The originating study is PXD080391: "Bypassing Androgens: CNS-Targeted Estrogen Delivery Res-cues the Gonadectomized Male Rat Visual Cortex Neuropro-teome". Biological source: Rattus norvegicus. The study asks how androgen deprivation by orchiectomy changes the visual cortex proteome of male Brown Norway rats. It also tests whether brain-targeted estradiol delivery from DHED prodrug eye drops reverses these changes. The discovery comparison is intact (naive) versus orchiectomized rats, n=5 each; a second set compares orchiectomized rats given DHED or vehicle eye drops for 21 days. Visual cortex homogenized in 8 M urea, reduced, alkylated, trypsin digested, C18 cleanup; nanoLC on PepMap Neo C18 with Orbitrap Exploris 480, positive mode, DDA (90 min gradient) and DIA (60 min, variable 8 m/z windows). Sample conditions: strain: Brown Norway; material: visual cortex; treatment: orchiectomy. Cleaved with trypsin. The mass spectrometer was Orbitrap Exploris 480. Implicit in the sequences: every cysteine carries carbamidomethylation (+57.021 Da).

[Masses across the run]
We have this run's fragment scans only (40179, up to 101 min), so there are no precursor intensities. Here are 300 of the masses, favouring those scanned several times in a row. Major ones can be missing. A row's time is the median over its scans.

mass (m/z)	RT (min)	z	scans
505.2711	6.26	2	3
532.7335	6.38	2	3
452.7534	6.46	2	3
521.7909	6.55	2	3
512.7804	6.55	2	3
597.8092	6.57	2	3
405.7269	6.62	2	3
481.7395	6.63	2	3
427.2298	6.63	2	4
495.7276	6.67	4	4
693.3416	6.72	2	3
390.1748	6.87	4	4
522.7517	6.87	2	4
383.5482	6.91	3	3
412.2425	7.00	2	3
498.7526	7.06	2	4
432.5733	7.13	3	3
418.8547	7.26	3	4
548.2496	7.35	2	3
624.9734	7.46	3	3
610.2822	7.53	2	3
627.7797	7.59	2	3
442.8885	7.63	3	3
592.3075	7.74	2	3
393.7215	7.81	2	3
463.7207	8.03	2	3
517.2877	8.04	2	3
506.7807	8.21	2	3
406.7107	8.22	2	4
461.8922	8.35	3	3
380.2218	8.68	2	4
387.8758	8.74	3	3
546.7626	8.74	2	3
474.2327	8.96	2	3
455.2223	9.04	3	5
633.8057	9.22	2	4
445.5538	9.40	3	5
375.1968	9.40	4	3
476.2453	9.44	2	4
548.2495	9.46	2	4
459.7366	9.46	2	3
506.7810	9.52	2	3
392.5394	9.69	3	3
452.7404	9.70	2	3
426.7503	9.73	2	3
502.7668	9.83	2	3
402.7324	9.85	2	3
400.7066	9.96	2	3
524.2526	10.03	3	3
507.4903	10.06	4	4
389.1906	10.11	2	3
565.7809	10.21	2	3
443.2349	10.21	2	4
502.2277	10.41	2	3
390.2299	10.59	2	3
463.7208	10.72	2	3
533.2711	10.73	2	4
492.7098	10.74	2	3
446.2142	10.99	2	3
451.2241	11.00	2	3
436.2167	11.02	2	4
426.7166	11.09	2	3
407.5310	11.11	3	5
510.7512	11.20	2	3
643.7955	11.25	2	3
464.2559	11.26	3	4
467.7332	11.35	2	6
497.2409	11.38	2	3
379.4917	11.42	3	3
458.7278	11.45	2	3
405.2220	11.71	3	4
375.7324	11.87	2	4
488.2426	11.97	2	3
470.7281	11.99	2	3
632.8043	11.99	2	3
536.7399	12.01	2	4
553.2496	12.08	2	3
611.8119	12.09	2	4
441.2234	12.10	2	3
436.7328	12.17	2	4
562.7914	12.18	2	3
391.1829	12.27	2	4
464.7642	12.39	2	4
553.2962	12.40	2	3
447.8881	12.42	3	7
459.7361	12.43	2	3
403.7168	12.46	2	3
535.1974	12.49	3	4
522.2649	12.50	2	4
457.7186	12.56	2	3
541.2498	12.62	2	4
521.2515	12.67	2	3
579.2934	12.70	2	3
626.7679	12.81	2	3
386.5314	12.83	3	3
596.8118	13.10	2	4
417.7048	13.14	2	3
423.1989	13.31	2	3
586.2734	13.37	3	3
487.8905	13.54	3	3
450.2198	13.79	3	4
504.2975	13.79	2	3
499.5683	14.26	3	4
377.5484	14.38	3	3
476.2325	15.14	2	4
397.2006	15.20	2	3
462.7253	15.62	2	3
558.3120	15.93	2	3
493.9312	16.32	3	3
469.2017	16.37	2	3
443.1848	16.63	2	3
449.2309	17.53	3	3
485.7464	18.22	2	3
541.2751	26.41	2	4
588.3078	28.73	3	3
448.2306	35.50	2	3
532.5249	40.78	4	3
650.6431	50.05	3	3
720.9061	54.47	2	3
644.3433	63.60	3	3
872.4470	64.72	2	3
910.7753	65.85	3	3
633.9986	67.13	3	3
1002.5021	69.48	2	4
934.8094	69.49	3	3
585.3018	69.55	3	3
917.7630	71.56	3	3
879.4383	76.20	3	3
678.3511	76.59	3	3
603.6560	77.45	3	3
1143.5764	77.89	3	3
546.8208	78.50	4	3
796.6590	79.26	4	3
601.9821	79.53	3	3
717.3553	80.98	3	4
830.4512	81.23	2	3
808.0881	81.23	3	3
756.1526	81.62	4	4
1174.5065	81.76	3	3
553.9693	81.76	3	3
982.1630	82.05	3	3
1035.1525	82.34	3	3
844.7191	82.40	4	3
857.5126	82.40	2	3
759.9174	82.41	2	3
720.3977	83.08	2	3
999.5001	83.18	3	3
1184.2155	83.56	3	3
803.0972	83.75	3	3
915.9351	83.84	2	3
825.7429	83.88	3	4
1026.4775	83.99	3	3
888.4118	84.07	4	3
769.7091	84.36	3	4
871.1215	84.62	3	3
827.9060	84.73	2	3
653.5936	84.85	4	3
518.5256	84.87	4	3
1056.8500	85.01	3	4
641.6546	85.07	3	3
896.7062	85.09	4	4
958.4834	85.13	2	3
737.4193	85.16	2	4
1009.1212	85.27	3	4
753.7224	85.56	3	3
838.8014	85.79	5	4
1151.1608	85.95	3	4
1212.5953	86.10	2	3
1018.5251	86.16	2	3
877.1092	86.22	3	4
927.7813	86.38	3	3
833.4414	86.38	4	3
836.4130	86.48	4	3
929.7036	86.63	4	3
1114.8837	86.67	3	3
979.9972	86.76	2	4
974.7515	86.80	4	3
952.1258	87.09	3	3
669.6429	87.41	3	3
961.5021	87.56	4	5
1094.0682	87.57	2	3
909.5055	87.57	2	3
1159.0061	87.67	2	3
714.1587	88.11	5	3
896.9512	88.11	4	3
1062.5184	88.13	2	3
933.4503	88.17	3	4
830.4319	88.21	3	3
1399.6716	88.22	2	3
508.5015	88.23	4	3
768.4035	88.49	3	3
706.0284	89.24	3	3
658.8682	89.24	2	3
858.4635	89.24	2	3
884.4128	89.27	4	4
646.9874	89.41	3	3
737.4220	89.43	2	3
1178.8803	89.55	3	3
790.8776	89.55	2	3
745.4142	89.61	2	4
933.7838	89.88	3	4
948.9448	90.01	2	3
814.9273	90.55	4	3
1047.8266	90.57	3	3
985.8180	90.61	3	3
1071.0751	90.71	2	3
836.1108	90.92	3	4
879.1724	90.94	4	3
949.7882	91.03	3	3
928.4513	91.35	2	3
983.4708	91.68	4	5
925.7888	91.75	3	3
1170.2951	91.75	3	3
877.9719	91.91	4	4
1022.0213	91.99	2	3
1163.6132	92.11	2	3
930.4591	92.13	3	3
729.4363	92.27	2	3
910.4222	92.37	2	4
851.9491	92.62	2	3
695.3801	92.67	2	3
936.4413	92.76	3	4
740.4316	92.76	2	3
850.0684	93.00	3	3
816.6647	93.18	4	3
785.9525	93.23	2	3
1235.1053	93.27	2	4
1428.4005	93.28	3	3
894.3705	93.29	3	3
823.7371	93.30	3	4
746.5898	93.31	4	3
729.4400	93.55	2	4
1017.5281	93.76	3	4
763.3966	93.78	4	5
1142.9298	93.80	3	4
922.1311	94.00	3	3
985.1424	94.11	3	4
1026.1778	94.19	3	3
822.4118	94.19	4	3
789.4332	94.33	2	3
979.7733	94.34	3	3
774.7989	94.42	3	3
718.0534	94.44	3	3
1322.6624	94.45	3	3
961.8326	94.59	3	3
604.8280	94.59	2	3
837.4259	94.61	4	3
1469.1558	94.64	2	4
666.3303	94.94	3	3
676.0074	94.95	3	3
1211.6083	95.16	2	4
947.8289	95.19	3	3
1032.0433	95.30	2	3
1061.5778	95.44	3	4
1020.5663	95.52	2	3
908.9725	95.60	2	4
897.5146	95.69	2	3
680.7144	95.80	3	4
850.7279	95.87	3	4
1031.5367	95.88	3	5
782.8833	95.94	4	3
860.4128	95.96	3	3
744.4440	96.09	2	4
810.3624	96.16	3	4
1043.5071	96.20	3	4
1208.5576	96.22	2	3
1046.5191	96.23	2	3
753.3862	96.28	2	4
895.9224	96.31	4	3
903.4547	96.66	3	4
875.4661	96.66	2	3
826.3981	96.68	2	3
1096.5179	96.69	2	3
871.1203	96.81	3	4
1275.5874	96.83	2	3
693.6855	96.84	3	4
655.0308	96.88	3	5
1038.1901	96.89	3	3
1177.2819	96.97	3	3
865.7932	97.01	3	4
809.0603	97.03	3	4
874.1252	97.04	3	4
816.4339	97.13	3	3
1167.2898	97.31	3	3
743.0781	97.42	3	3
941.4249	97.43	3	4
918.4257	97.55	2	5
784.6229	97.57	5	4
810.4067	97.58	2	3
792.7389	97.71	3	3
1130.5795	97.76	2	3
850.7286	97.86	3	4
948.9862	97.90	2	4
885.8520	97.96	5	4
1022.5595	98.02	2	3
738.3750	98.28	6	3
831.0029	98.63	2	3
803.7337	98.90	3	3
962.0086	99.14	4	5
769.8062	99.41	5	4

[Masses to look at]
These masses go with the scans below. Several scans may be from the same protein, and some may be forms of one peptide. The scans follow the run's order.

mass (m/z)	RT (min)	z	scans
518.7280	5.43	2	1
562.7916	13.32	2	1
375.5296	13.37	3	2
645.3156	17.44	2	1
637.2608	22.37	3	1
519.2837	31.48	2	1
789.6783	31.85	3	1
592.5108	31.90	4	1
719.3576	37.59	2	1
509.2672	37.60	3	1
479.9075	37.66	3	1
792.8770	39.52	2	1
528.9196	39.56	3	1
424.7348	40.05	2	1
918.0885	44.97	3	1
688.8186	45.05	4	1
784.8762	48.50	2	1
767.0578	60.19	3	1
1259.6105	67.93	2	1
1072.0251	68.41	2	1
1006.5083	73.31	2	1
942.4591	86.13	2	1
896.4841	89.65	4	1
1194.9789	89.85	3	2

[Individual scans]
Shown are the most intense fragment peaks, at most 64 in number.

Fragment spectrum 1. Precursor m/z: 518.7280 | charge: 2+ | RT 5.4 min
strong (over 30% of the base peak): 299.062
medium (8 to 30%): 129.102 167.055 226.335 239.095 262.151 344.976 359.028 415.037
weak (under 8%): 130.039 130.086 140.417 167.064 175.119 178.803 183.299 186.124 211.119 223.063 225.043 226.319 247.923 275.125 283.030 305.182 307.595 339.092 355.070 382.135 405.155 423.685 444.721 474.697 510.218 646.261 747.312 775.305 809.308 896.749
Peptide: ARCEEESR
Est. probability: 90%
Close rivals: -
Marked peaks:
| m/z | ion |
|---|---|
| 175.119 | y1 |
| 262.151 | y2 |
| 809.308 | y6 |
| 405.155 | y6²⁺ |
| 646.261 | b5 |
| 775.305 | b6 |
| 474.697 | y7-NH3²⁺ |
| 211.119 | b2-NH3 |
| 747.312 | a6 |
| 510.218 | p-NH3²⁺ |

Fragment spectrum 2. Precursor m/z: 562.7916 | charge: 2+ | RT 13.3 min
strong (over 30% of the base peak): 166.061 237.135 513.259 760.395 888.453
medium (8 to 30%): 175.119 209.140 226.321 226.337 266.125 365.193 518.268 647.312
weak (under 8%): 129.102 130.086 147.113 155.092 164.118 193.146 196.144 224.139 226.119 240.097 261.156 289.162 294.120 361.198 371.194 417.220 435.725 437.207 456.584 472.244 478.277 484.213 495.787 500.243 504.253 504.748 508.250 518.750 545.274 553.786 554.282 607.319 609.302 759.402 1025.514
Peptide: VHQLETQNR
Est. probability: 99%
Close rivals: -
Marked peaks:
| m/z | ion |
|---|---|
| 175.119 | y1 |
| 289.162 | y2 |
| 417.220 | y3 |
| 518.268 | y4 |
| 647.312 | y5 |
| 760.395 | y6 |
| 888.453 | y7 |
| 1025.514 | y8 |
| 513.259 | y8²⁺ |
| 237.135 | b2 |
| 365.193 | b3 |
| 478.277 | b4 |
| 607.319 | b5 |
| 435.725 | y7-H2O²⁺ |
| 504.253 | y8-H2O²⁺ |
| 504.748 | y8-NH3²⁺ |
| 209.140 | a2 |
| 553.786 | p-H2O²⁺ |
| 554.282 | p-NH3²⁺ |
| 266.125 | HQ internal |
| 371.194 | QLE internal |
| 508.250 | HQLE internal |

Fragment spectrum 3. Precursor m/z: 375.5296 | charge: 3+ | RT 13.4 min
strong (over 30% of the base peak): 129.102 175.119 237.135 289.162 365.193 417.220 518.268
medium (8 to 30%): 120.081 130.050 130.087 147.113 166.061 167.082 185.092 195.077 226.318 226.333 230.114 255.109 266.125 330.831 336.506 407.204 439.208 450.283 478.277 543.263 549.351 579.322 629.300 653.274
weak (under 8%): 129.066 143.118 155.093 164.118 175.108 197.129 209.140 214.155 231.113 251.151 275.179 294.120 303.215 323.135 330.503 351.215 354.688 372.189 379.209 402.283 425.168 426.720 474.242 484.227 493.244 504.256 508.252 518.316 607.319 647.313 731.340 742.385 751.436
Same neutral mass as scan 2, in a different charge state and at about the same time. Recurring here: that scan's b3, b4, b5, y1, y2, y3, y4 and y5.
Peptide: VHQLETQNR
Est. probability: 90%
Close rivals: -
Marked peaks:
| m/z | ion |
|---|---|
| 175.119 | y1 |
| 289.162 | y2 |
| 417.220 | y3 |
| 518.268 | y4 |
| 647.313 | y5 |
| 237.135 | b2 |
| 365.193 | b3 |
| 478.277 | b4 |
| 607.319 | b5 |
| 354.688 | b6²⁺ |
| 629.300 | y5-H2O |
| 742.385 | y6-H2O |
| 372.189 | y6-NH3²⁺ |
| 504.256 | y8-H2O²⁺ |
| 209.140 | a2 |
| 450.283 | a4 |
| 579.322 | a5 |
| 230.114 | TQ internal |
| 266.125 | HQ internal |
| 379.209 | HQL internal |
| 508.252 | HQLE internal |

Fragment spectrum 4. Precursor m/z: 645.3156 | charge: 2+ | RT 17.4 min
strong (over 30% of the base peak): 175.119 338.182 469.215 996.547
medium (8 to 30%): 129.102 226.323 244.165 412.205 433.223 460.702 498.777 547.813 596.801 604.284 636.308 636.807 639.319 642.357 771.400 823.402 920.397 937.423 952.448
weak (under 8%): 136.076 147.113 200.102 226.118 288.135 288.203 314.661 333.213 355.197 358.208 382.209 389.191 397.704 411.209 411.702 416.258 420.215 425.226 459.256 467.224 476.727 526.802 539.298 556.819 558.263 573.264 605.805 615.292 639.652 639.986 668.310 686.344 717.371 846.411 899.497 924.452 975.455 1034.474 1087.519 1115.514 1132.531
Peptide: ASREEIHEYR
Est. probability: 99%
Close rivals: -
Marked peaks:
| m/z | ion |
|---|---|
| 175.119 | y1 |
| 338.182 | y2 |
| 467.224 | y3 |
| 604.284 | y4 |
| 717.371 | y5 |
| 846.411 | y6 |
| 975.455 | y7 |
| 573.264 | b5 |
| 686.344 | b6 |
| 823.402 | b7 |
| 412.205 | b7²⁺ |
| 952.448 | b8 |
| 476.727 | b8²⁺ |
| 1115.514 | b9 |
| 558.263 | b9²⁺ |
| 924.452 | a8 |
| 1087.519 | a9 |
| 636.308 | p-H2O²⁺ |
| 636.807 | p-NH3²⁺ |
| 136.076 | Imm-Y |

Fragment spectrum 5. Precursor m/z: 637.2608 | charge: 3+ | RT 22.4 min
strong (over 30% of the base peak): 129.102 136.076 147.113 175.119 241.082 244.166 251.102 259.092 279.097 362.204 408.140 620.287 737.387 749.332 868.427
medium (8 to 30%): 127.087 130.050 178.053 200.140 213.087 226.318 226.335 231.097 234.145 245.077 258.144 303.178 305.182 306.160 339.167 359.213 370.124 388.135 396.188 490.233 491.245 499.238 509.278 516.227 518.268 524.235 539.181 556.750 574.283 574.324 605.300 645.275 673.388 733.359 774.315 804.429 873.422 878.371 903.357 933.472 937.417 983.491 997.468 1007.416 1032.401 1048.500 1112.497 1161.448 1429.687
Peptide: KEEEEEEEEEEEGASK
Est. probability: 99%
Close rivals: -
Marked peaks:
| m/z | ion |
|---|---|
| 147.113 | y1 |
| 234.145 | y2 |
| 305.182 | y3 |
| 362.204 | y4 |
| 491.245 | y5 |
| 620.287 | y6 |
| 749.332 | y7 |
| 878.371 | y8 |
| 1007.416 | y9 |
| 258.144 | b2 |
| 516.227 | b4 |
| 645.275 | b5 |
| 774.315 | b6 |
| 903.357 | b7 |
| 1032.401 | b8 |
| 1161.448 | b9 |
| 129.102 | y1-H2O |
| 370.124 | EEE-H2O internal |
| 388.135 | EEE internal |

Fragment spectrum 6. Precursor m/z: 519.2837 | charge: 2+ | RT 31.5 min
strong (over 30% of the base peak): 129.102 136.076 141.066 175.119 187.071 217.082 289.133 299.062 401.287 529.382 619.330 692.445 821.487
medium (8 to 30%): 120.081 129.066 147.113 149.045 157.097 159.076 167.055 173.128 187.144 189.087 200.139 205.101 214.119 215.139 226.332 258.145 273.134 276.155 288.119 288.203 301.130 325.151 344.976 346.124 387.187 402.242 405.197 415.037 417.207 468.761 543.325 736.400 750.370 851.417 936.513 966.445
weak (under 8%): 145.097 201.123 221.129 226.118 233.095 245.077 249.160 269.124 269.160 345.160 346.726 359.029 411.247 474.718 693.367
Peptide: TN(deam)EYKIIR
Est. probability: 99%
Close rivals: -
Marked peaks:
| m/z | ion |
|---|---|
| 175.119 | y1 |
| 288.203 | y2 |
| 401.287 | y3 |
| 529.382 | y4 |
| 692.445 | y5 |
| 346.726 | y5²⁺ |
| 821.487 | y6 |
| 411.247 | y6²⁺ |
| 936.513 | y7 |
| 468.761 | y7²⁺ |
| 217.082 | b2 |
| 346.124 | b3 |
| 750.370 | b6 |
| 402.242 | y6-H2O²⁺ |
| 189.087 | a2 |
| 136.076 | Imm-Y |

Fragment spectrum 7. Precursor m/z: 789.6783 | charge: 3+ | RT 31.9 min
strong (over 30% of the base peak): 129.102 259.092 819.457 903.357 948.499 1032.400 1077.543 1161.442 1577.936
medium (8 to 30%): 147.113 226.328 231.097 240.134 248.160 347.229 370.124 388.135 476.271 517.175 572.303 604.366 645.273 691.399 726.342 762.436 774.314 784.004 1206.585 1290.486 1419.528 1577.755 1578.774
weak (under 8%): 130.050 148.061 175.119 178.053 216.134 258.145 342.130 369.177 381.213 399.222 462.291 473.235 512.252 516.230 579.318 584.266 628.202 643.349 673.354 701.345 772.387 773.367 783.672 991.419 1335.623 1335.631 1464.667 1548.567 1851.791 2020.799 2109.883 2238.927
Relative to scan 5, this peptide measures about 457.25 Da heavier. The peaks in common include that scan's b2, b4, b5, b6, b7, b8, b9 and y1. Shifted by that mass: that scan's y2 to 691.399 (y6 here), y3 to 762.436 (y7 here), y4 to 819.457 (y8 here), y5 to 948.499 (y9 here), y6 to 1077.543 (y10 here).
Peptide: KEEEEEEEEEEEGASKEVTK
Est. probability: 99%
Close rivals: -
Marked peaks:
| m/z | ion |
|---|---|
| 147.113 | y1 |
| 248.160 | y2 |
| 347.229 | y3 |
| 476.271 | y4 |
| 604.366 | y5 |
| 691.399 | y6 |
| 762.436 | y7 |
| 819.457 | y8 |
| 948.499 | y9 |
| 1077.543 | y10 |
| 1206.585 | y11 |
| 1335.631 | y12 |
| 1464.667 | y13 |
| 1851.791 | y16 |
| 2109.883 | y18 |
| 2238.927 | y19 |
| 258.145 | b2 |
| 516.230 | b4 |
| 645.273 | b5 |
| 774.314 | b6 |
| 903.357 | b7 |
| 1032.400 | b8 |
| 1161.442 | b9 |
| 1290.486 | b10 |
| 1419.528 | b11 |
| 1548.567 | b12 |
| 2020.799 | b17 |
| 129.102 | y1-H2O |
| 240.134 | b2-H2O |
| 369.177 | b3-H2O |
| 783.672 | p-H2O³⁺ |
| 784.004 | p-NH3³⁺ |
| 216.134 | SK internal |
| 231.097 | EE-CO internal |
| 259.092 | EE internal |
| 370.124 | EEE-H2O internal |
| 388.135 | EEE internal |
| 517.175 | EEEE internal |

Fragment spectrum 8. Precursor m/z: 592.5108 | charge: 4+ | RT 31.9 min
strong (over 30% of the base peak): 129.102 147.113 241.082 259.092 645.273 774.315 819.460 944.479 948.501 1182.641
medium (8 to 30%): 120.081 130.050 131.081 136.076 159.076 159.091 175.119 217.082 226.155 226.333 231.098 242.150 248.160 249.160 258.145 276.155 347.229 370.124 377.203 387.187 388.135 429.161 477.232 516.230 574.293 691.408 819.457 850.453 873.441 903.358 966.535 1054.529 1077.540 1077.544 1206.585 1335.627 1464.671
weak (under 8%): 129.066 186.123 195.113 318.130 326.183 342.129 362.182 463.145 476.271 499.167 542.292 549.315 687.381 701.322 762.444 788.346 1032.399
The same neutral mass as scan 7, at another charge and at about the same time. The peaks in common include scan 7's y3, y4, y8, y9, y10, y11, y12 and y13.
Peptide: KEEEEEEEEEEEGASKEVTK
Est. probability: 99%
Close rivals: -
Marked peaks:
| m/z | ion |
|---|---|
| 147.113 | y1 |
| 248.160 | y2 |
| 347.229 | y3 |
| 476.271 | y4 |
| 819.457 | y8 |
| 948.501 | y9 |
| 1077.544 | y10 |
| 1206.585 | y11 |
| 1335.627 | y12 |
| 1464.671 | y13 |
| 258.145 | b2 |
| 387.187 | b3 |
| 516.230 | b4 |
| 645.273 | b5 |
| 774.315 | b6 |
| 903.358 | b7 |
| 1032.399 | b8 |
| 129.102 | y1-H2O |
| 370.124 | EEE-H2O internal |
| 388.135 | EEE internal |

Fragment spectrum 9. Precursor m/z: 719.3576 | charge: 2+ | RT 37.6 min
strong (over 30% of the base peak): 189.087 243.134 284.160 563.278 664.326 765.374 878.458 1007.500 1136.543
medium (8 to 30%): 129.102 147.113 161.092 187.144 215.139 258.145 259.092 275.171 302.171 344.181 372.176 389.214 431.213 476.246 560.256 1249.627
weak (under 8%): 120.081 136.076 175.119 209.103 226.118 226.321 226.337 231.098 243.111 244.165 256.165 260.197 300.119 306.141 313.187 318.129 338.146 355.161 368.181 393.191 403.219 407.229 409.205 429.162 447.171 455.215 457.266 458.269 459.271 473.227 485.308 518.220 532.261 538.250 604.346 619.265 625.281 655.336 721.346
Peptide: STIEEITTSSNQK
Est. probability: 99%
Close rivals: -
Marked peaks:
| m/z | ion |
|---|---|
| 147.113 | y1 |
| 275.171 | y2 |
| 389.214 | y3 |
| 476.246 | y4 |
| 563.278 | y5 |
| 664.326 | y6 |
| 765.374 | y7 |
| 878.458 | y8 |
| 1007.500 | y9 |
| 1136.543 | y10 |
| 1249.627 | y11 |
| 189.087 | b2 |
| 302.171 | b3 |
| 431.213 | b4 |
| 560.256 | b5 |
| 129.102 | y1-H2O |
| 258.145 | y2-NH3 |
| 284.160 | b3-H2O |
| 655.336 | b6-H2O |
| 161.092 | a2 |
| 403.219 | a4 |
| 532.261 | a5 |
| 187.144 | TI-CO internal |
| 215.139 | TI internal |
| 231.098 | EE-CO internal |
| 243.111 | NQ internal |
| 243.134 | IE internal |
| 259.092 | EE internal |
| 344.181 | TIE internal |
| 372.176 | IEE internal |
| 473.227 | TIEE internal |

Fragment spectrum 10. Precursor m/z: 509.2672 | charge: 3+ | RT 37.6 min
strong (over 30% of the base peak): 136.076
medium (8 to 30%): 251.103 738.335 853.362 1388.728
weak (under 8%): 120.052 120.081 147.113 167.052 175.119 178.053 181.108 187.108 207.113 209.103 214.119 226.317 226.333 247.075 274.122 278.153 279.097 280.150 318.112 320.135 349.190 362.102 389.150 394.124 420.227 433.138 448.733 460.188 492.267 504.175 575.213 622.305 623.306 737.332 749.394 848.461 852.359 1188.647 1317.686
Peptide: HAEPSRVGELFQR
Est. probability: 90%
Close rivals: -
Marked peaks:
| m/z | ion |
|---|---|
| 175.119 | y1 |
| 749.394 | y6 |
| 848.461 | y7 |
| 1188.647 | y10 |
| 1317.686 | y11 |
| 1388.728 | y12 |
| 209.103 | b2 |
| 320.135 | b3-H2O |
| 181.108 | a2 |
| 120.081 | Imm-F |
Looks chimeric with: YDDMAAAMK/2 at m/z 508.21, with y1 147.113, y2 278.153, b2 279.097, y3 349.190, b3 394.124, y4 420.227, y6 622.305, y7 737.332, y8 852.359

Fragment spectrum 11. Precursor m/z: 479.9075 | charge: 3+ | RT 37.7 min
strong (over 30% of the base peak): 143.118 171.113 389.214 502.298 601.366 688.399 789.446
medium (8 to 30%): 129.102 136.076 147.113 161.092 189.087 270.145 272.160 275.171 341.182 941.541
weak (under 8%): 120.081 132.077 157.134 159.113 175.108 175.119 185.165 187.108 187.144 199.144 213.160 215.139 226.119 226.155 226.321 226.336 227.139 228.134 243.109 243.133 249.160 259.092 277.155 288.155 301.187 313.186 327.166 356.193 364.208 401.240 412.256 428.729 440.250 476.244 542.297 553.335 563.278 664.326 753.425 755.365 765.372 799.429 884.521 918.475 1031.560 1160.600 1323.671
The same neutral mass as scan 9, in a different charge state and at about the same time. Shared peaks include scan 9's b2, y1, y2, y3, y4, y5, y6 and y7.
Peptide: STIEEITTSSNQK
Est. probability: 90%
Close rivals: -
Marked peaks:
| m/z | ion |
|---|---|
| 147.113 | y1 |
| 275.171 | y2 |
| 389.214 | y3 |
| 476.244 | y4 |
| 563.278 | y5 |
| 664.326 | y6 |
| 765.372 | y7 |
| 189.087 | b2 |
| 129.102 | y1-H2O |
| 161.092 | a2 |
Looks chimeric with: GLTSVINQK/2 at m/z 480.28, with b2 171.113, b3 272.160, y4 502.298, y5 601.366, y6 688.399, y7 789.446

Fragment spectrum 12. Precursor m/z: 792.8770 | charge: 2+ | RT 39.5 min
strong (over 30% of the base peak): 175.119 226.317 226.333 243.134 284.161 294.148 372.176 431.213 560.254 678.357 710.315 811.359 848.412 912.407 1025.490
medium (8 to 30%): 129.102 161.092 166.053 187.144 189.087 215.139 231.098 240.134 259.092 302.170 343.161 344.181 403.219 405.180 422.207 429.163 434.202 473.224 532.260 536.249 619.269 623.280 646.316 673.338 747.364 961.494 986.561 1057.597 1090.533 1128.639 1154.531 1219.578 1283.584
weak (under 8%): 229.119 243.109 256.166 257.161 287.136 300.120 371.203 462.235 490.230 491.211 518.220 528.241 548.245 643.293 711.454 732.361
Against scan 11, this peptide measures about 147.04 Da heavier. Shared peaks include that scan's b2. Shifted by that mass: scan 11's y1 to 294.148 (y2 here), y2 to 422.207 (y3 here), y3 to 536.249 (y4 here), y4 to 623.280 (y5 here), y5 to 710.315 (y6 here).
Peptide: STIEEITTSSNQKM(ox)
Est. probability: 99%
Close rivals: -
Marked peaks:
| m/z | ion |
|---|---|
| 166.053 | y1 |
| 294.148 | y2 |
| 422.207 | y3 |
| 536.249 | y4 |
| 623.280 | y5 |
| 710.315 | y6 |
| 811.359 | y7 |
| 912.407 | y8 |
| 1025.490 | y9 |
| 1154.531 | y10 |
| 1283.584 | y11 |
| 189.087 | b2 |
| 302.170 | b3 |
| 431.213 | b4 |
| 560.254 | b5 |
| 673.338 | b6 |
| 405.180 | y3-NH3 |
| 646.316 | y6-CH4SO |
| 747.364 | y7-CH4SO |
| 848.412 | y8-CH4SO |
| 961.494 | y9-CH4SO |
| 1090.533 | y10-CH4SO |
| 1219.578 | y11-CH4SO |
| 284.161 | b3-H2O |
| 161.092 | a2 |
| 403.219 | a4 |
| 532.260 | a5 |
| 187.144 | TI-CO internal |
| 215.139 | TI internal |
| 231.098 | EE-CO internal |
| 243.109 | NQ internal |
| 243.134 | IE internal |
| 257.161 | QK internal |
| 259.092 | EE internal |
| 344.181 | TIE internal |
| 371.203 | NQK internal |
| 372.176 | IEE internal |
| 473.224 | TIEE internal |

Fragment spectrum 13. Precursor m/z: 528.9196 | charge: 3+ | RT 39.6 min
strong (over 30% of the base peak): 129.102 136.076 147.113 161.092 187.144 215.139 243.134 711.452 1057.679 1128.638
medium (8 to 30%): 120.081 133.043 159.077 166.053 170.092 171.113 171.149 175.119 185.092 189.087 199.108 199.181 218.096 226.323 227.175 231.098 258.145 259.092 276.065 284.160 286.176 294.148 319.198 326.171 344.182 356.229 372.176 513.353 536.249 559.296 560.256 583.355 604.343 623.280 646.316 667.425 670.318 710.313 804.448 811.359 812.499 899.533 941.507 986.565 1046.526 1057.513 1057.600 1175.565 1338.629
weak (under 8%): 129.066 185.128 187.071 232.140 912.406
Same neutral mass as scan 12, at another charge and at about the same time. Shared peaks include that scan's b5, y1, y2, y4, y5, y6, y7 and y8.
Peptide: STIEEITTSSNQKM(ox)
Est. probability: 90%
Close rivals: -
Marked peaks:
| m/z | ion |
|---|---|
| 166.053 | y1 |
| 294.148 | y2 |
| 536.249 | y4 |
| 623.280 | y5 |
| 710.313 | y6 |
| 811.359 | y7 |
| 912.406 | y8 |
| 189.087 | b2 |
| 560.256 | b5 |
| 646.316 | y6-CH4SO |
| 284.160 | b3-H2O |
| 161.092 | a2 |
Looks chimeric with: IETIAASSTPTPIRK/3 at m/z 528.97, with y1 147.113, b2 243.134, b3 344.182, y4 513.353, y6 711.452, y7 812.499, y8 899.533, y9 986.565, y10 1057.600, y11 1128.638

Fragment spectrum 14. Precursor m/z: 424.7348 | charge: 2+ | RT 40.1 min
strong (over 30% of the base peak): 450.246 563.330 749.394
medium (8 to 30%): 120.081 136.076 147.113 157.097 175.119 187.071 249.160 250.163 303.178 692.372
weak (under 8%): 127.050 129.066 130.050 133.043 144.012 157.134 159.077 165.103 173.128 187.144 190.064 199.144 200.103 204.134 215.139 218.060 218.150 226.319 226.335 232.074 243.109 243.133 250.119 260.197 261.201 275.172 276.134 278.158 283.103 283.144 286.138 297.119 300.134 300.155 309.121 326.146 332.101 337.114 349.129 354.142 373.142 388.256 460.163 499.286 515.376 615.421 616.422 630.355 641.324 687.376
Peptide: VGELFQR
Est. probability: 99%
Close rivals: -
Marked peaks:
| m/z | ion |
|---|---|
| 175.119 | y1 |
| 303.178 | y2 |
| 450.246 | y3 |
| 563.330 | y4 |
| 692.372 | y5 |
| 749.394 | y6 |
| 157.097 | b2 |
| 286.138 | b3 |
| 159.077 | GE-CO internal |
| 187.071 | GE internal |
| 215.139 | EL-CO internal |
| 243.133 | EL internal |
| 276.134 | FQ internal |
| 300.155 | GEL internal |
| 120.081 | Imm-F |

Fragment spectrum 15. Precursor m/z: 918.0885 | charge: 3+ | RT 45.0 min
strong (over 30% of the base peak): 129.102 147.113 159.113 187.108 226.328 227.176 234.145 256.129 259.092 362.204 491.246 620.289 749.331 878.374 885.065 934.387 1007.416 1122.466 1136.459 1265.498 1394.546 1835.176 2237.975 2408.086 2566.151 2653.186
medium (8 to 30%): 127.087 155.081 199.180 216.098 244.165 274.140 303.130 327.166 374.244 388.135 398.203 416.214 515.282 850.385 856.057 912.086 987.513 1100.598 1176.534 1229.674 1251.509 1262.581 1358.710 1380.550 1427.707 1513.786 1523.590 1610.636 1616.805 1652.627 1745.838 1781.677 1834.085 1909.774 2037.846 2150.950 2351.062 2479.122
Relative to scan 5, this peptide measures about 842.48 Da heavier. Shared peaks include that scan's y1, y2, y4, y5, y6, y7, y8 and y9. Shifted by that mass: that scan's b4 to 1358.710 (b13 here), b6 to 1616.805 (b15 here), b7 to 1745.838 (b16 here).
Peptide: VSSAGLSLKKEEEEEEEEEEEGASK
Est. probability: 99%
Close rivals: -
Marked peaks:
| m/z | ion |
|---|---|
| 147.113 | y1 |
| 234.145 | y2 |
| 362.204 | y4 |
| 491.246 | y5 |
| 620.289 | y6 |
| 749.331 | y7 |
| 878.374 | y8 |
| 1007.416 | y9 |
| 1136.459 | y10 |
| 1265.498 | y11 |
| 1394.546 | y12 |
| 1523.590 | y13 |
| 1652.627 | y14 |
| 1781.677 | y15 |
| 1909.774 | y16 |
| 2037.846 | y17 |
| 2150.950 | y18 |
| 2237.975 | y19 |
| 2351.062 | y20 |
| 2408.086 | y21 |
| 2479.122 | y22 |
| 2566.151 | y23 |
| 856.057 | y23³⁺ |
| 2653.186 | y24 |
| 885.065 | y24³⁺ |
| 187.108 | b2 |
| 274.140 | b3 |
| 515.282 | b6 |
| 1229.674 | b12 |
| 1358.710 | b13 |
| 1616.805 | b15 |
| 1745.838 | b16 |
| 129.102 | y1-H2O |
| 256.129 | b3-H2O |
| 327.166 | b4-H2O |
| 159.113 | a2 |
| 912.086 | p-H2O³⁺ |
| 216.098 | SAG internal |
| 259.092 | EE internal |
| 303.130 | SSAG internal |
| 388.135 | EEE internal |

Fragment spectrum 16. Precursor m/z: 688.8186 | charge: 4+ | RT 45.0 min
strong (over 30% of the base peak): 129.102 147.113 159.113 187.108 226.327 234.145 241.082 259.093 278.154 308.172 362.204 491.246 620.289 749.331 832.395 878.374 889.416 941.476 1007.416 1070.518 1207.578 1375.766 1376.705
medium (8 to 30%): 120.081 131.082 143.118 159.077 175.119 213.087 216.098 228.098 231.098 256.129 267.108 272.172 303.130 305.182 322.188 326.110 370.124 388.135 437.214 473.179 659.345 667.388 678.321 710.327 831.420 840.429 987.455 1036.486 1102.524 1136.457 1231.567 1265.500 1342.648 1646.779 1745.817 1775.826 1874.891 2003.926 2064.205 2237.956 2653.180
The same neutral mass as scan 15, in a different charge state and at about the same time. Recurring here: that scan's y5, y6, y7, y8, y9, y10, y11 and y24.
Peptide: VSSAGLSLKKEEEEEEEEEEEGASK
Est. probability: 99%
Close rivals: -
Marked peaks:
| m/z | ion |
|---|---|
| 147.113 | y1 |
| 234.145 | y2 |
| 305.182 | y3 |
| 362.204 | y4 |
| 491.246 | y5 |
| 620.289 | y6 |
| 749.331 | y7 |
| 878.374 | y8 |
| 1007.416 | y9 |
| 1136.457 | y10 |
| 1265.500 | y11 |
| 2653.180 | y24 |
| 187.108 | b2 |
| 1874.891 | b17 |
| 2003.926 | b18 |
| 129.102 | y1-H2O |
| 256.129 | b3-H2O |
| 159.113 | a2 |
| 216.098 | SAG internal |
| 303.130 | SSAG internal |
| 370.124 | EEE-H2O internal |
| 388.135 | EEE internal |
Looks chimeric with: GIHETTFNSIMK/2 at m/z 689.34, with y2 278.154, b3 308.172, b4 437.214, y7 840.429, y8 941.476, b9 987.455, y9 1070.518, y10 1207.578

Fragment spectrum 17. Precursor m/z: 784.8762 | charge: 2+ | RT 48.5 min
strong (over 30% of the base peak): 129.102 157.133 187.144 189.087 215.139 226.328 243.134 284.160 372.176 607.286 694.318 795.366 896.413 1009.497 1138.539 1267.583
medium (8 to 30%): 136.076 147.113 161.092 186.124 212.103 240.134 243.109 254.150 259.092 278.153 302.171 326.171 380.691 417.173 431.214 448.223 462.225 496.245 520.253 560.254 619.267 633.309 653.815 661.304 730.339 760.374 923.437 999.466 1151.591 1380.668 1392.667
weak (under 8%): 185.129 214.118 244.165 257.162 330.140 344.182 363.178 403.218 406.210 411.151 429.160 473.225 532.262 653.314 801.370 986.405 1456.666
Relative to scan 13, the neutral mass is about 16.00 Da lighter. Recurring here: that scan's b2 and b5. Shifted by that mass: that scan's y2 to 278.153, y4 to 520.253, y5 to 607.286, y6 to 694.318, y7 to 795.366.
Peptide: STIEEITTSSNQKM
Est. probability: 99%
Close rivals: -
Marked peaks:
| m/z | ion |
|---|---|
| 278.153 | y2 |
| 406.210 | y3 |
| 520.253 | y4 |
| 607.286 | y5 |
| 694.318 | y6 |
| 795.366 | y7 |
| 896.413 | y8 |
| 1009.497 | y9 |
| 1138.539 | y10 |
| 1267.583 | y11 |
| 1380.668 | y12 |
| 189.087 | b2 |
| 302.171 | b3 |
| 431.214 | b4 |
| 560.254 | b5 |
| 496.245 | y9-H2O²⁺ |
| 284.160 | b3-H2O |
| 161.092 | a2 |
| 403.218 | a4 |
| 532.262 | a5 |
| 187.144 | TI-CO internal |
| 215.139 | TI internal |
| 243.109 | NQ internal |
| 243.134 | IE internal |
| 257.162 | QK internal |
| 259.092 | EE internal |
| 326.171 | TIE-H2O internal |
| 330.140 | SNQ internal |
| 344.182 | TIE internal |
| 372.176 | IEE internal |
| 417.173 | SSNQ internal |
| 473.225 | TIEE internal |
Looks chimeric with: ALSDHHVYLEGTLLKPNM(ox)VTPGHACTQK/4 at m/z 784.14, with y1 147.113, b2 185.129, b6 661.304, b7 760.374, y7 801.370, b8 923.437, y9 999.466, y13 1456.666

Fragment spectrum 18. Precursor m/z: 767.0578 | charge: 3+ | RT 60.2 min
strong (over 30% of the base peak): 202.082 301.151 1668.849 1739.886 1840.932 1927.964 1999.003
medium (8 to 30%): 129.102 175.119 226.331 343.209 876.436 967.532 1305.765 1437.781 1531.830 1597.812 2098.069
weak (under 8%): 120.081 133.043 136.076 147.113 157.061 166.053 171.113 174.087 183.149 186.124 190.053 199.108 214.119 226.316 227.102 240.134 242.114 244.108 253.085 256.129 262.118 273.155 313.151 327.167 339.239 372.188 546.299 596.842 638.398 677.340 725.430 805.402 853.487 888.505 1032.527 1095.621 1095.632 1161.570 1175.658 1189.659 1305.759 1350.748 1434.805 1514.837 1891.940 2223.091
Peptide: SNVASTAACSSASSLGLGLAYRR
Est. probability: 90%
Close rivals: -
Marked peaks:
| m/z | ion |
|---|---|
| 175.119 | y1 |
| 596.842 | y11²⁺ |
| 1350.748 | y13 |
| 1437.781 | y14 |
| 1597.812 | y15 |
| 1668.849 | y16 |
| 1739.886 | y17 |
| 1840.932 | y18 |
| 1927.964 | y19 |
| 1999.003 | y20 |
| 2098.069 | y21 |
| 202.082 | b2 |
| 301.151 | b3 |
| 372.188 | b4 |
| 888.505 | y8-NH3 |
| 1175.658 | y11-NH3 |
| 174.087 | a2 |
| 273.155 | a3 |
| 171.113 | VA internal |
| 186.124 | NV-CO internal |
| 214.119 | NV internal |
| 133.043 | Imm-C(cam) |
| 136.076 | Imm-Y |
Looks chimeric with: GWEEGVAQMSVGQR/2 at m/z 767.36, with b2 244.108, y5 546.299, y6 677.340, y7 805.402, y8 876.436, y10 1032.527, y11 1161.570

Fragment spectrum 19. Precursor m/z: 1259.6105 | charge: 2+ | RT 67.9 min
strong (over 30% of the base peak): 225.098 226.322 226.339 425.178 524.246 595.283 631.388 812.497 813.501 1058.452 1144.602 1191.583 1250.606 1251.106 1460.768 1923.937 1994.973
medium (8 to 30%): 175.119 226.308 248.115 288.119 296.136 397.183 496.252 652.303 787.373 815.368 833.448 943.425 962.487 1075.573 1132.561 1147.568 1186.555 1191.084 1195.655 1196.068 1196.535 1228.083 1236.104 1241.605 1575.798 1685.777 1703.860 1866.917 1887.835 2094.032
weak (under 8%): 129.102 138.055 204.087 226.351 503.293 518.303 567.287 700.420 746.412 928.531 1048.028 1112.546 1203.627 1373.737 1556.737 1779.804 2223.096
Peptide: HSAEVAGYQDSIGQLESDLRNTK
Est. probability: 99%
Close rivals: -
Marked peaks:
| m/z | ion |
|---|---|
| 518.303 | y4 |
| 631.388 | y5 |
| 746.412 | y6 |
| 833.448 | y7 |
| 962.487 | y8 |
| 1075.573 | y9 |
| 1203.627 | y10 |
| 1373.737 | y12 |
| 1460.768 | y13 |
| 1575.798 | y14 |
| 1703.860 | y15 |
| 1866.917 | y16 |
| 1923.937 | y17 |
| 1994.973 | y18 |
| 2094.032 | y19 |
| 2223.096 | y20 |
| 1147.568 | y21²⁺ |
| 1191.084 | y22²⁺ |
| 225.098 | b2 |
| 296.136 | b3 |
| 425.178 | b4 |
| 524.246 | b5 |
| 595.283 | b6 |
| 652.303 | b7 |
| 815.368 | b8 |
| 943.425 | b9 |
| 1058.452 | b10 |
| 1556.737 | b15 |
| 1685.777 | b16 |
| 1887.835 | b18 |
| 1186.555 | b22²⁺ |
| 129.102 | y1-H2O |
| 397.183 | a4 |
| 496.252 | a5 |
| 567.287 | a6 |
| 787.373 | a8 |
| 1250.606 | p-H2O²⁺ |
| 1251.106 | p-NH3²⁺ |
| 288.119 | SAE internal |
| 1191.583 | y22²⁺ M+1 |

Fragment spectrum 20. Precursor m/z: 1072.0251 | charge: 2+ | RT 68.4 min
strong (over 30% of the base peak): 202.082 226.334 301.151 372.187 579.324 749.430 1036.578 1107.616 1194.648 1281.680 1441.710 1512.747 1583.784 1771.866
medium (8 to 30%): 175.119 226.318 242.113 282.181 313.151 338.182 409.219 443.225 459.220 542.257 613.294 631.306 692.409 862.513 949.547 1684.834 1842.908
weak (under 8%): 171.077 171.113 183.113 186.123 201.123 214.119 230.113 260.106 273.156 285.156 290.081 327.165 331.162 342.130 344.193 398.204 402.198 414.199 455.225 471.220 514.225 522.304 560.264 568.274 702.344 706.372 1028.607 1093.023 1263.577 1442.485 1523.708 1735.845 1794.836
Against scan 18, the neutral mass is about 156.12 Da lighter. The peaks in common include that scan's b2, b3, b4 and y1. Shifted by that mass: scan 18's y13 to 1194.648 (y12 here), y14 to 1281.680 (y13 here), y15 to 1441.710 (y14 here), y16 to 1512.747 (y15 here), y17 to 1583.784 (y16 here).
Peptide: SNVASTAACSSASSLGLGLAYR
Est. probability: 99%
Close rivals: -
Marked peaks:
| m/z | ion |
|---|---|
| 175.119 | y1 |
| 338.182 | y2 |
| 409.219 | y3 |
| 522.304 | y4 |
| 579.324 | y5 |
| 692.409 | y6 |
| 749.430 | y7 |
| 862.513 | y8 |
| 949.547 | y9 |
| 1036.578 | y10 |
| 1107.616 | y11 |
| 1194.648 | y12 |
| 1281.680 | y13 |
| 1441.710 | y14 |
| 1512.747 | y15 |
| 1583.784 | y16 |
| 1684.834 | y17 |
| 1771.866 | y18 |
| 1842.908 | y19 |
| 202.082 | b2 |
| 301.151 | b3 |
| 372.187 | b4 |
| 459.220 | b5 |
| 560.264 | b6 |
| 631.306 | b7 |
| 702.344 | b8 |
| 542.257 | b6-H2O |
| 613.294 | b7-H2O |
| 273.156 | a3 |
| 344.193 | a4 |
| 171.113 | VA internal |
| 183.113 | SL-H2O internal |
| 186.123 | NV-CO internal |
| 201.123 | SL internal |
| 214.119 | NV internal |
| 285.156 | NVA internal |
| 331.162 | ASTA internal |

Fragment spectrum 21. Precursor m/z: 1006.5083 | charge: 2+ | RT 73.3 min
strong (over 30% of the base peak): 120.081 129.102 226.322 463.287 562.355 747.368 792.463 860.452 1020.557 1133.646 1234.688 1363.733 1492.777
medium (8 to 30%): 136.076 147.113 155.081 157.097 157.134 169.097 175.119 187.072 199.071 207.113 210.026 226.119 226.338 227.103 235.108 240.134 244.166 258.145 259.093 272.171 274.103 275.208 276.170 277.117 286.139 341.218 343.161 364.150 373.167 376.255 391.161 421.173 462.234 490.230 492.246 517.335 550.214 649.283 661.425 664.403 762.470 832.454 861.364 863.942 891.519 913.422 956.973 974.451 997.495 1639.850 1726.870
Peptide: VGESFEETLEETVVSTKK
Est. probability: 99%
Close rivals: -
Marked peaks:
| m/z | ion |
|---|---|
| 147.113 | y1 |
| 275.208 | y2 |
| 376.255 | y3 |
| 463.287 | y4 |
| 562.355 | y5 |
| 661.425 | y6 |
| 762.470 | y7 |
| 891.519 | y8 |
| 1020.557 | y9 |
| 1133.646 | y10 |
| 1234.688 | y11 |
| 1363.733 | y12 |
| 1492.777 | y13 |
| 1639.850 | y14 |
| 1726.870 | y15 |
| 863.942 | y15²⁺ |
| 956.973 | y17²⁺ |
| 157.097 | b2 |
| 286.139 | b3 |
| 649.283 | b6 |
| 861.364 | b8-H2O |
| 974.451 | b9-H2O |
| 129.102 | a2 |
| 258.145 | a3 |
| 997.495 | p-H2O²⁺ |
| 187.072 | GE internal |
| 207.113 | SF-CO internal |
| 235.108 | SF internal |
| 259.093 | EE internal |
| 274.103 | GES internal |
| 277.117 | FE internal |
| 364.150 | ESF internal |
| 421.173 | GESF internal |
| 120.081 | Imm-F |

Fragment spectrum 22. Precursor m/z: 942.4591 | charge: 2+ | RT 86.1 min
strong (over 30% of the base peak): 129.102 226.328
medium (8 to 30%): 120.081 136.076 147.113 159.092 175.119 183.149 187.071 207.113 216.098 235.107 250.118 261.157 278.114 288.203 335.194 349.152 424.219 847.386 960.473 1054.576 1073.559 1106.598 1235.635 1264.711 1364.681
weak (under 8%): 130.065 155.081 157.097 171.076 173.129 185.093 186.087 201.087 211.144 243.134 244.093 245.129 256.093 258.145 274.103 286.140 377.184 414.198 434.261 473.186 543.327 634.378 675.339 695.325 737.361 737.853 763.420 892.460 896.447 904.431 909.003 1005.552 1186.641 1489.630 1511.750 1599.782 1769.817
Against scan 21, the neutral mass is about 128.10 Da lighter. Recurring here: that scan's b2, b3 and y1. Shifted by that mass: that scan's y4 to 335.194 (y3 here), y5 to 434.261 (y4 here), y7 to 634.378 (y6 here), y8 to 763.420 (y7 here), y9 to 892.460 (y8 here).
Peptide: VGESFEETLEETVVSTK
Est. probability: 99%
Close rivals: -
Marked peaks:
| m/z | ion |
|---|---|
| 147.113 | y1 |
| 335.194 | y3 |
| 434.261 | y4 |
| 634.378 | y6 |
| 763.420 | y7 |
| 892.460 | y8 |
| 1005.552 | y9 |
| 1106.598 | y10 |
| 1235.635 | y11 |
| 1364.681 | y12 |
| 1511.750 | y13 |
| 157.097 | b2 |
| 286.140 | b3 |
| 129.102 | a2 |
| 258.145 | a3 |
| 256.093 | GES-H2O internal |
| 274.103 | GES internal |
| 120.081 | Imm-F |
Looks chimeric with: NTDYFSQLKDNSNIILLGDSQGDLR/3 at m/z 942.80, with y1 175.119, b2 216.098, y2 288.203, y6 675.339, y8 847.386, y9 960.473, y10 1073.559, y11 1186.641

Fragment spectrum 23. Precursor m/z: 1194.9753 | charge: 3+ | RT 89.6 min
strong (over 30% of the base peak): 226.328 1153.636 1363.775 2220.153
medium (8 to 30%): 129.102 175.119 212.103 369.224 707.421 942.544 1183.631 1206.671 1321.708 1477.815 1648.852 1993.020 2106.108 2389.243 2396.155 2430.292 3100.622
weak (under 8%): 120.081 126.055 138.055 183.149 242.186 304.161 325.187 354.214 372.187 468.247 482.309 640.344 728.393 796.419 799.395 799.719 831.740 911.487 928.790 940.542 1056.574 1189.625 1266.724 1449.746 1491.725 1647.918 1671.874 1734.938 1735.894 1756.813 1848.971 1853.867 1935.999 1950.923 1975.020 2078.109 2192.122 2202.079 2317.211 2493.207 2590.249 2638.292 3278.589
Peptide: KLLEGEETRFSTSGLSISGLNPLPNPSYLLPPR
Est. probability: 90%
Close rivals: -
Marked peaks:
| m/z | ion |
|---|---|
| 175.119 | y1 |
| 369.224 | y3 |
| 482.309 | y4 |
| 942.544 | y8 |
| 1153.636 | y10 |
| 1266.724 | y11 |
| 1363.775 | y12 |
| 1477.815 | y13 |
| 1647.918 | y15 |
| 1734.938 | y16 |
| 242.186 | b2 |
| 1056.574 | b9 |
| 1648.852 | b15 |
| 1735.894 | b16 |
| 1848.971 | b17 |
| 1935.999 | b18 |
| 1993.020 | b19 |
| 2106.108 | b20 |
| 2220.153 | b21 |
| 2317.211 | b22 |
| 2430.292 | b23 |
| 1975.020 | b19-H2O |
| 2078.109 | a20 |
| 212.103 | NP internal |
| 325.187 | LNP internal |
| 372.187 | SGLN internal |
| 120.081 | Imm-F |

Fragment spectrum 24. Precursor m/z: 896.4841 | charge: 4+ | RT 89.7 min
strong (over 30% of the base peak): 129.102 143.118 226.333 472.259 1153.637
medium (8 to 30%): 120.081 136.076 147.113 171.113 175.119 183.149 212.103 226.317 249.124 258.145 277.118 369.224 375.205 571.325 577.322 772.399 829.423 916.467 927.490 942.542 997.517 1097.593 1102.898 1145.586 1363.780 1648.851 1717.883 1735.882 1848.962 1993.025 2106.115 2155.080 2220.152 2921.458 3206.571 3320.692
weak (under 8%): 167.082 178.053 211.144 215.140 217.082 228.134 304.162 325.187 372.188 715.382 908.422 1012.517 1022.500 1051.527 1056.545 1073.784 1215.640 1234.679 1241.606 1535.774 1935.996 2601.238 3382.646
The same neutral mass as scan 23, at another charge and at about the same time. Shared peaks include scan 23's b19, b20, b21, y1, y3, y8, y10 and y12.
Peptide: KLLEGEETRFSTSGLSISGLNPLPNPSYLLPPR
Est. probability: 90%
Close rivals: -
Marked peaks:
| m/z | ion |
|---|---|
| 175.119 | y1 |
| 369.224 | y3 |
| 942.542 | y8 |
| 1153.637 | y10 |
| 577.322 | y10²⁺ |
| 1363.780 | y12 |
| 1535.774 | b14 |
| 1648.851 | b15 |
| 1735.882 | b16 |
| 1848.962 | b17 |
| 1935.996 | b18 |
| 1993.025 | b19 |
| 2106.115 | b20 |
| 2220.152 | b21 |
| 1215.640 | b23²⁺ |
| 1717.883 | b16-H2O |
| 916.467 | b17-NH3²⁺ |
| 258.145 | SGL internal |
| 325.187 | LNP internal |
| 372.188 | SGLN internal |
| 120.081 | Imm-F |
| 136.076 | Imm-Y |

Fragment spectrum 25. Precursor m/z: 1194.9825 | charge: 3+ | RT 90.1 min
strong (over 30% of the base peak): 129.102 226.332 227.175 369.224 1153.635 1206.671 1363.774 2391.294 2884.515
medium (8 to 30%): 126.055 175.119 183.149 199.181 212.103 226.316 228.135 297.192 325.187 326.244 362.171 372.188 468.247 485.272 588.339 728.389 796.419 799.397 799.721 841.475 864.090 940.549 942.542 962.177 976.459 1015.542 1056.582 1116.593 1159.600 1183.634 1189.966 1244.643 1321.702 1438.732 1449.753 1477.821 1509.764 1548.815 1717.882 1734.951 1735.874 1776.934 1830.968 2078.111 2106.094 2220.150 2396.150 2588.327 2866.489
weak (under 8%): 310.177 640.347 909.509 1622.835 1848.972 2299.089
Same neutral mass as scan 24, in a different charge state and at about the same time. Shared peaks include that scan's b17, b20, b21, y1, y3, y8, y10 and y12.
Peptide: KLLEGEETRFSTSGLSISGLNPLPNPSYLLPPR
Est. probability: 90%
Close rivals: -
Marked peaks:
| m/z | ion |
|---|---|
| 175.119 | y1 |
| 369.224 | y3 |
| 942.542 | y8 |
| 1153.635 | y10 |
| 1363.774 | y12 |
| 1477.821 | y13 |
| 1734.951 | y16 |
| 1735.874 | b16 |
| 1848.972 | b17 |
| 2106.094 | b20 |
| 2220.150 | b21 |
| 1717.882 | b16-H2O |
| 1830.968 | b17-H2O |
| 2078.111 | a20 |
| 325.187 | LNP internal |
| 372.188 | SGLN internal |

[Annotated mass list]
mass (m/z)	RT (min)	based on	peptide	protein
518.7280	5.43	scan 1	ARCEEESR	Ina
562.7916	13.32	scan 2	VHQLETQNR	Ina
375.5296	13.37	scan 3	VHQLETQNR	Ina
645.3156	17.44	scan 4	ASREEIHEYR	Ina
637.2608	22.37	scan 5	KEEEEEEEEEEEGASK	a variant or close relative of Ina
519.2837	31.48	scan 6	TN(deam)EYKIIR	Ina
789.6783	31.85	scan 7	KEEEEEEEEEEEGASKEVTK	a variant or close relative of Ina
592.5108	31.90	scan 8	KEEEEEEEEEEEGASKEVTK	a variant or close relative of Ina
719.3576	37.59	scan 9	STIEEITTSSNQK	a variant or close relative of Ina
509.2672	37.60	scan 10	HAEPSRVGELFQR	Ina
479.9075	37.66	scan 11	STIEEITTSSNQK	a variant or close relative of Ina
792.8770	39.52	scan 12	STIEEITTSSNQKM(ox)	a variant or close relative of Ina
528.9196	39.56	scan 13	STIEEITTSSNQKM(ox)	a variant or close relative of Ina
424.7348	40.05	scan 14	VGELFQR	Ina
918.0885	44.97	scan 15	VSSAGLSLKKEEEEEEEEEEEGASK	a variant or close relative of Ina
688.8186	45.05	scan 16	VSSAGLSLKKEEEEEEEEEEEGASK	a variant or close relative of Ina
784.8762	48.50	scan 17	STIEEITTSSNQKM	a variant or close relative of Ina
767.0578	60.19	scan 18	SNVASTAACSSASSLGLGLAYRR	Ina
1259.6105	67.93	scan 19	HSAEVAGYQDSIGQLESDLRNTK	Ina
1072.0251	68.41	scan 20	SNVASTAACSSASSLGLGLAYR	Ina
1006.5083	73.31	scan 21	VGESFEETLEETVVSTKK	Ina
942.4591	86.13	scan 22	VGESFEETLEETVVSTK	Ina
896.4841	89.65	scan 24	KLLEGEETRFSTSGLSISGLNPLPNPSYLLPPR	Ina
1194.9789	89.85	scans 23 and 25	KLLEGEETRFSTSGLSISGLNPLPNPSYLLPPR	Ina

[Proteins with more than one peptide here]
- Scans 1, 2, 3, 4, 5, 6, 7, 8, 9, 10, 11, 12, 13, 14, 15, 16, 17, 18, 19, 20, 21, 22, 23, 24 and 25: 17 peptides of Alpha-internexin (Ina, P23565) or of its close relatives.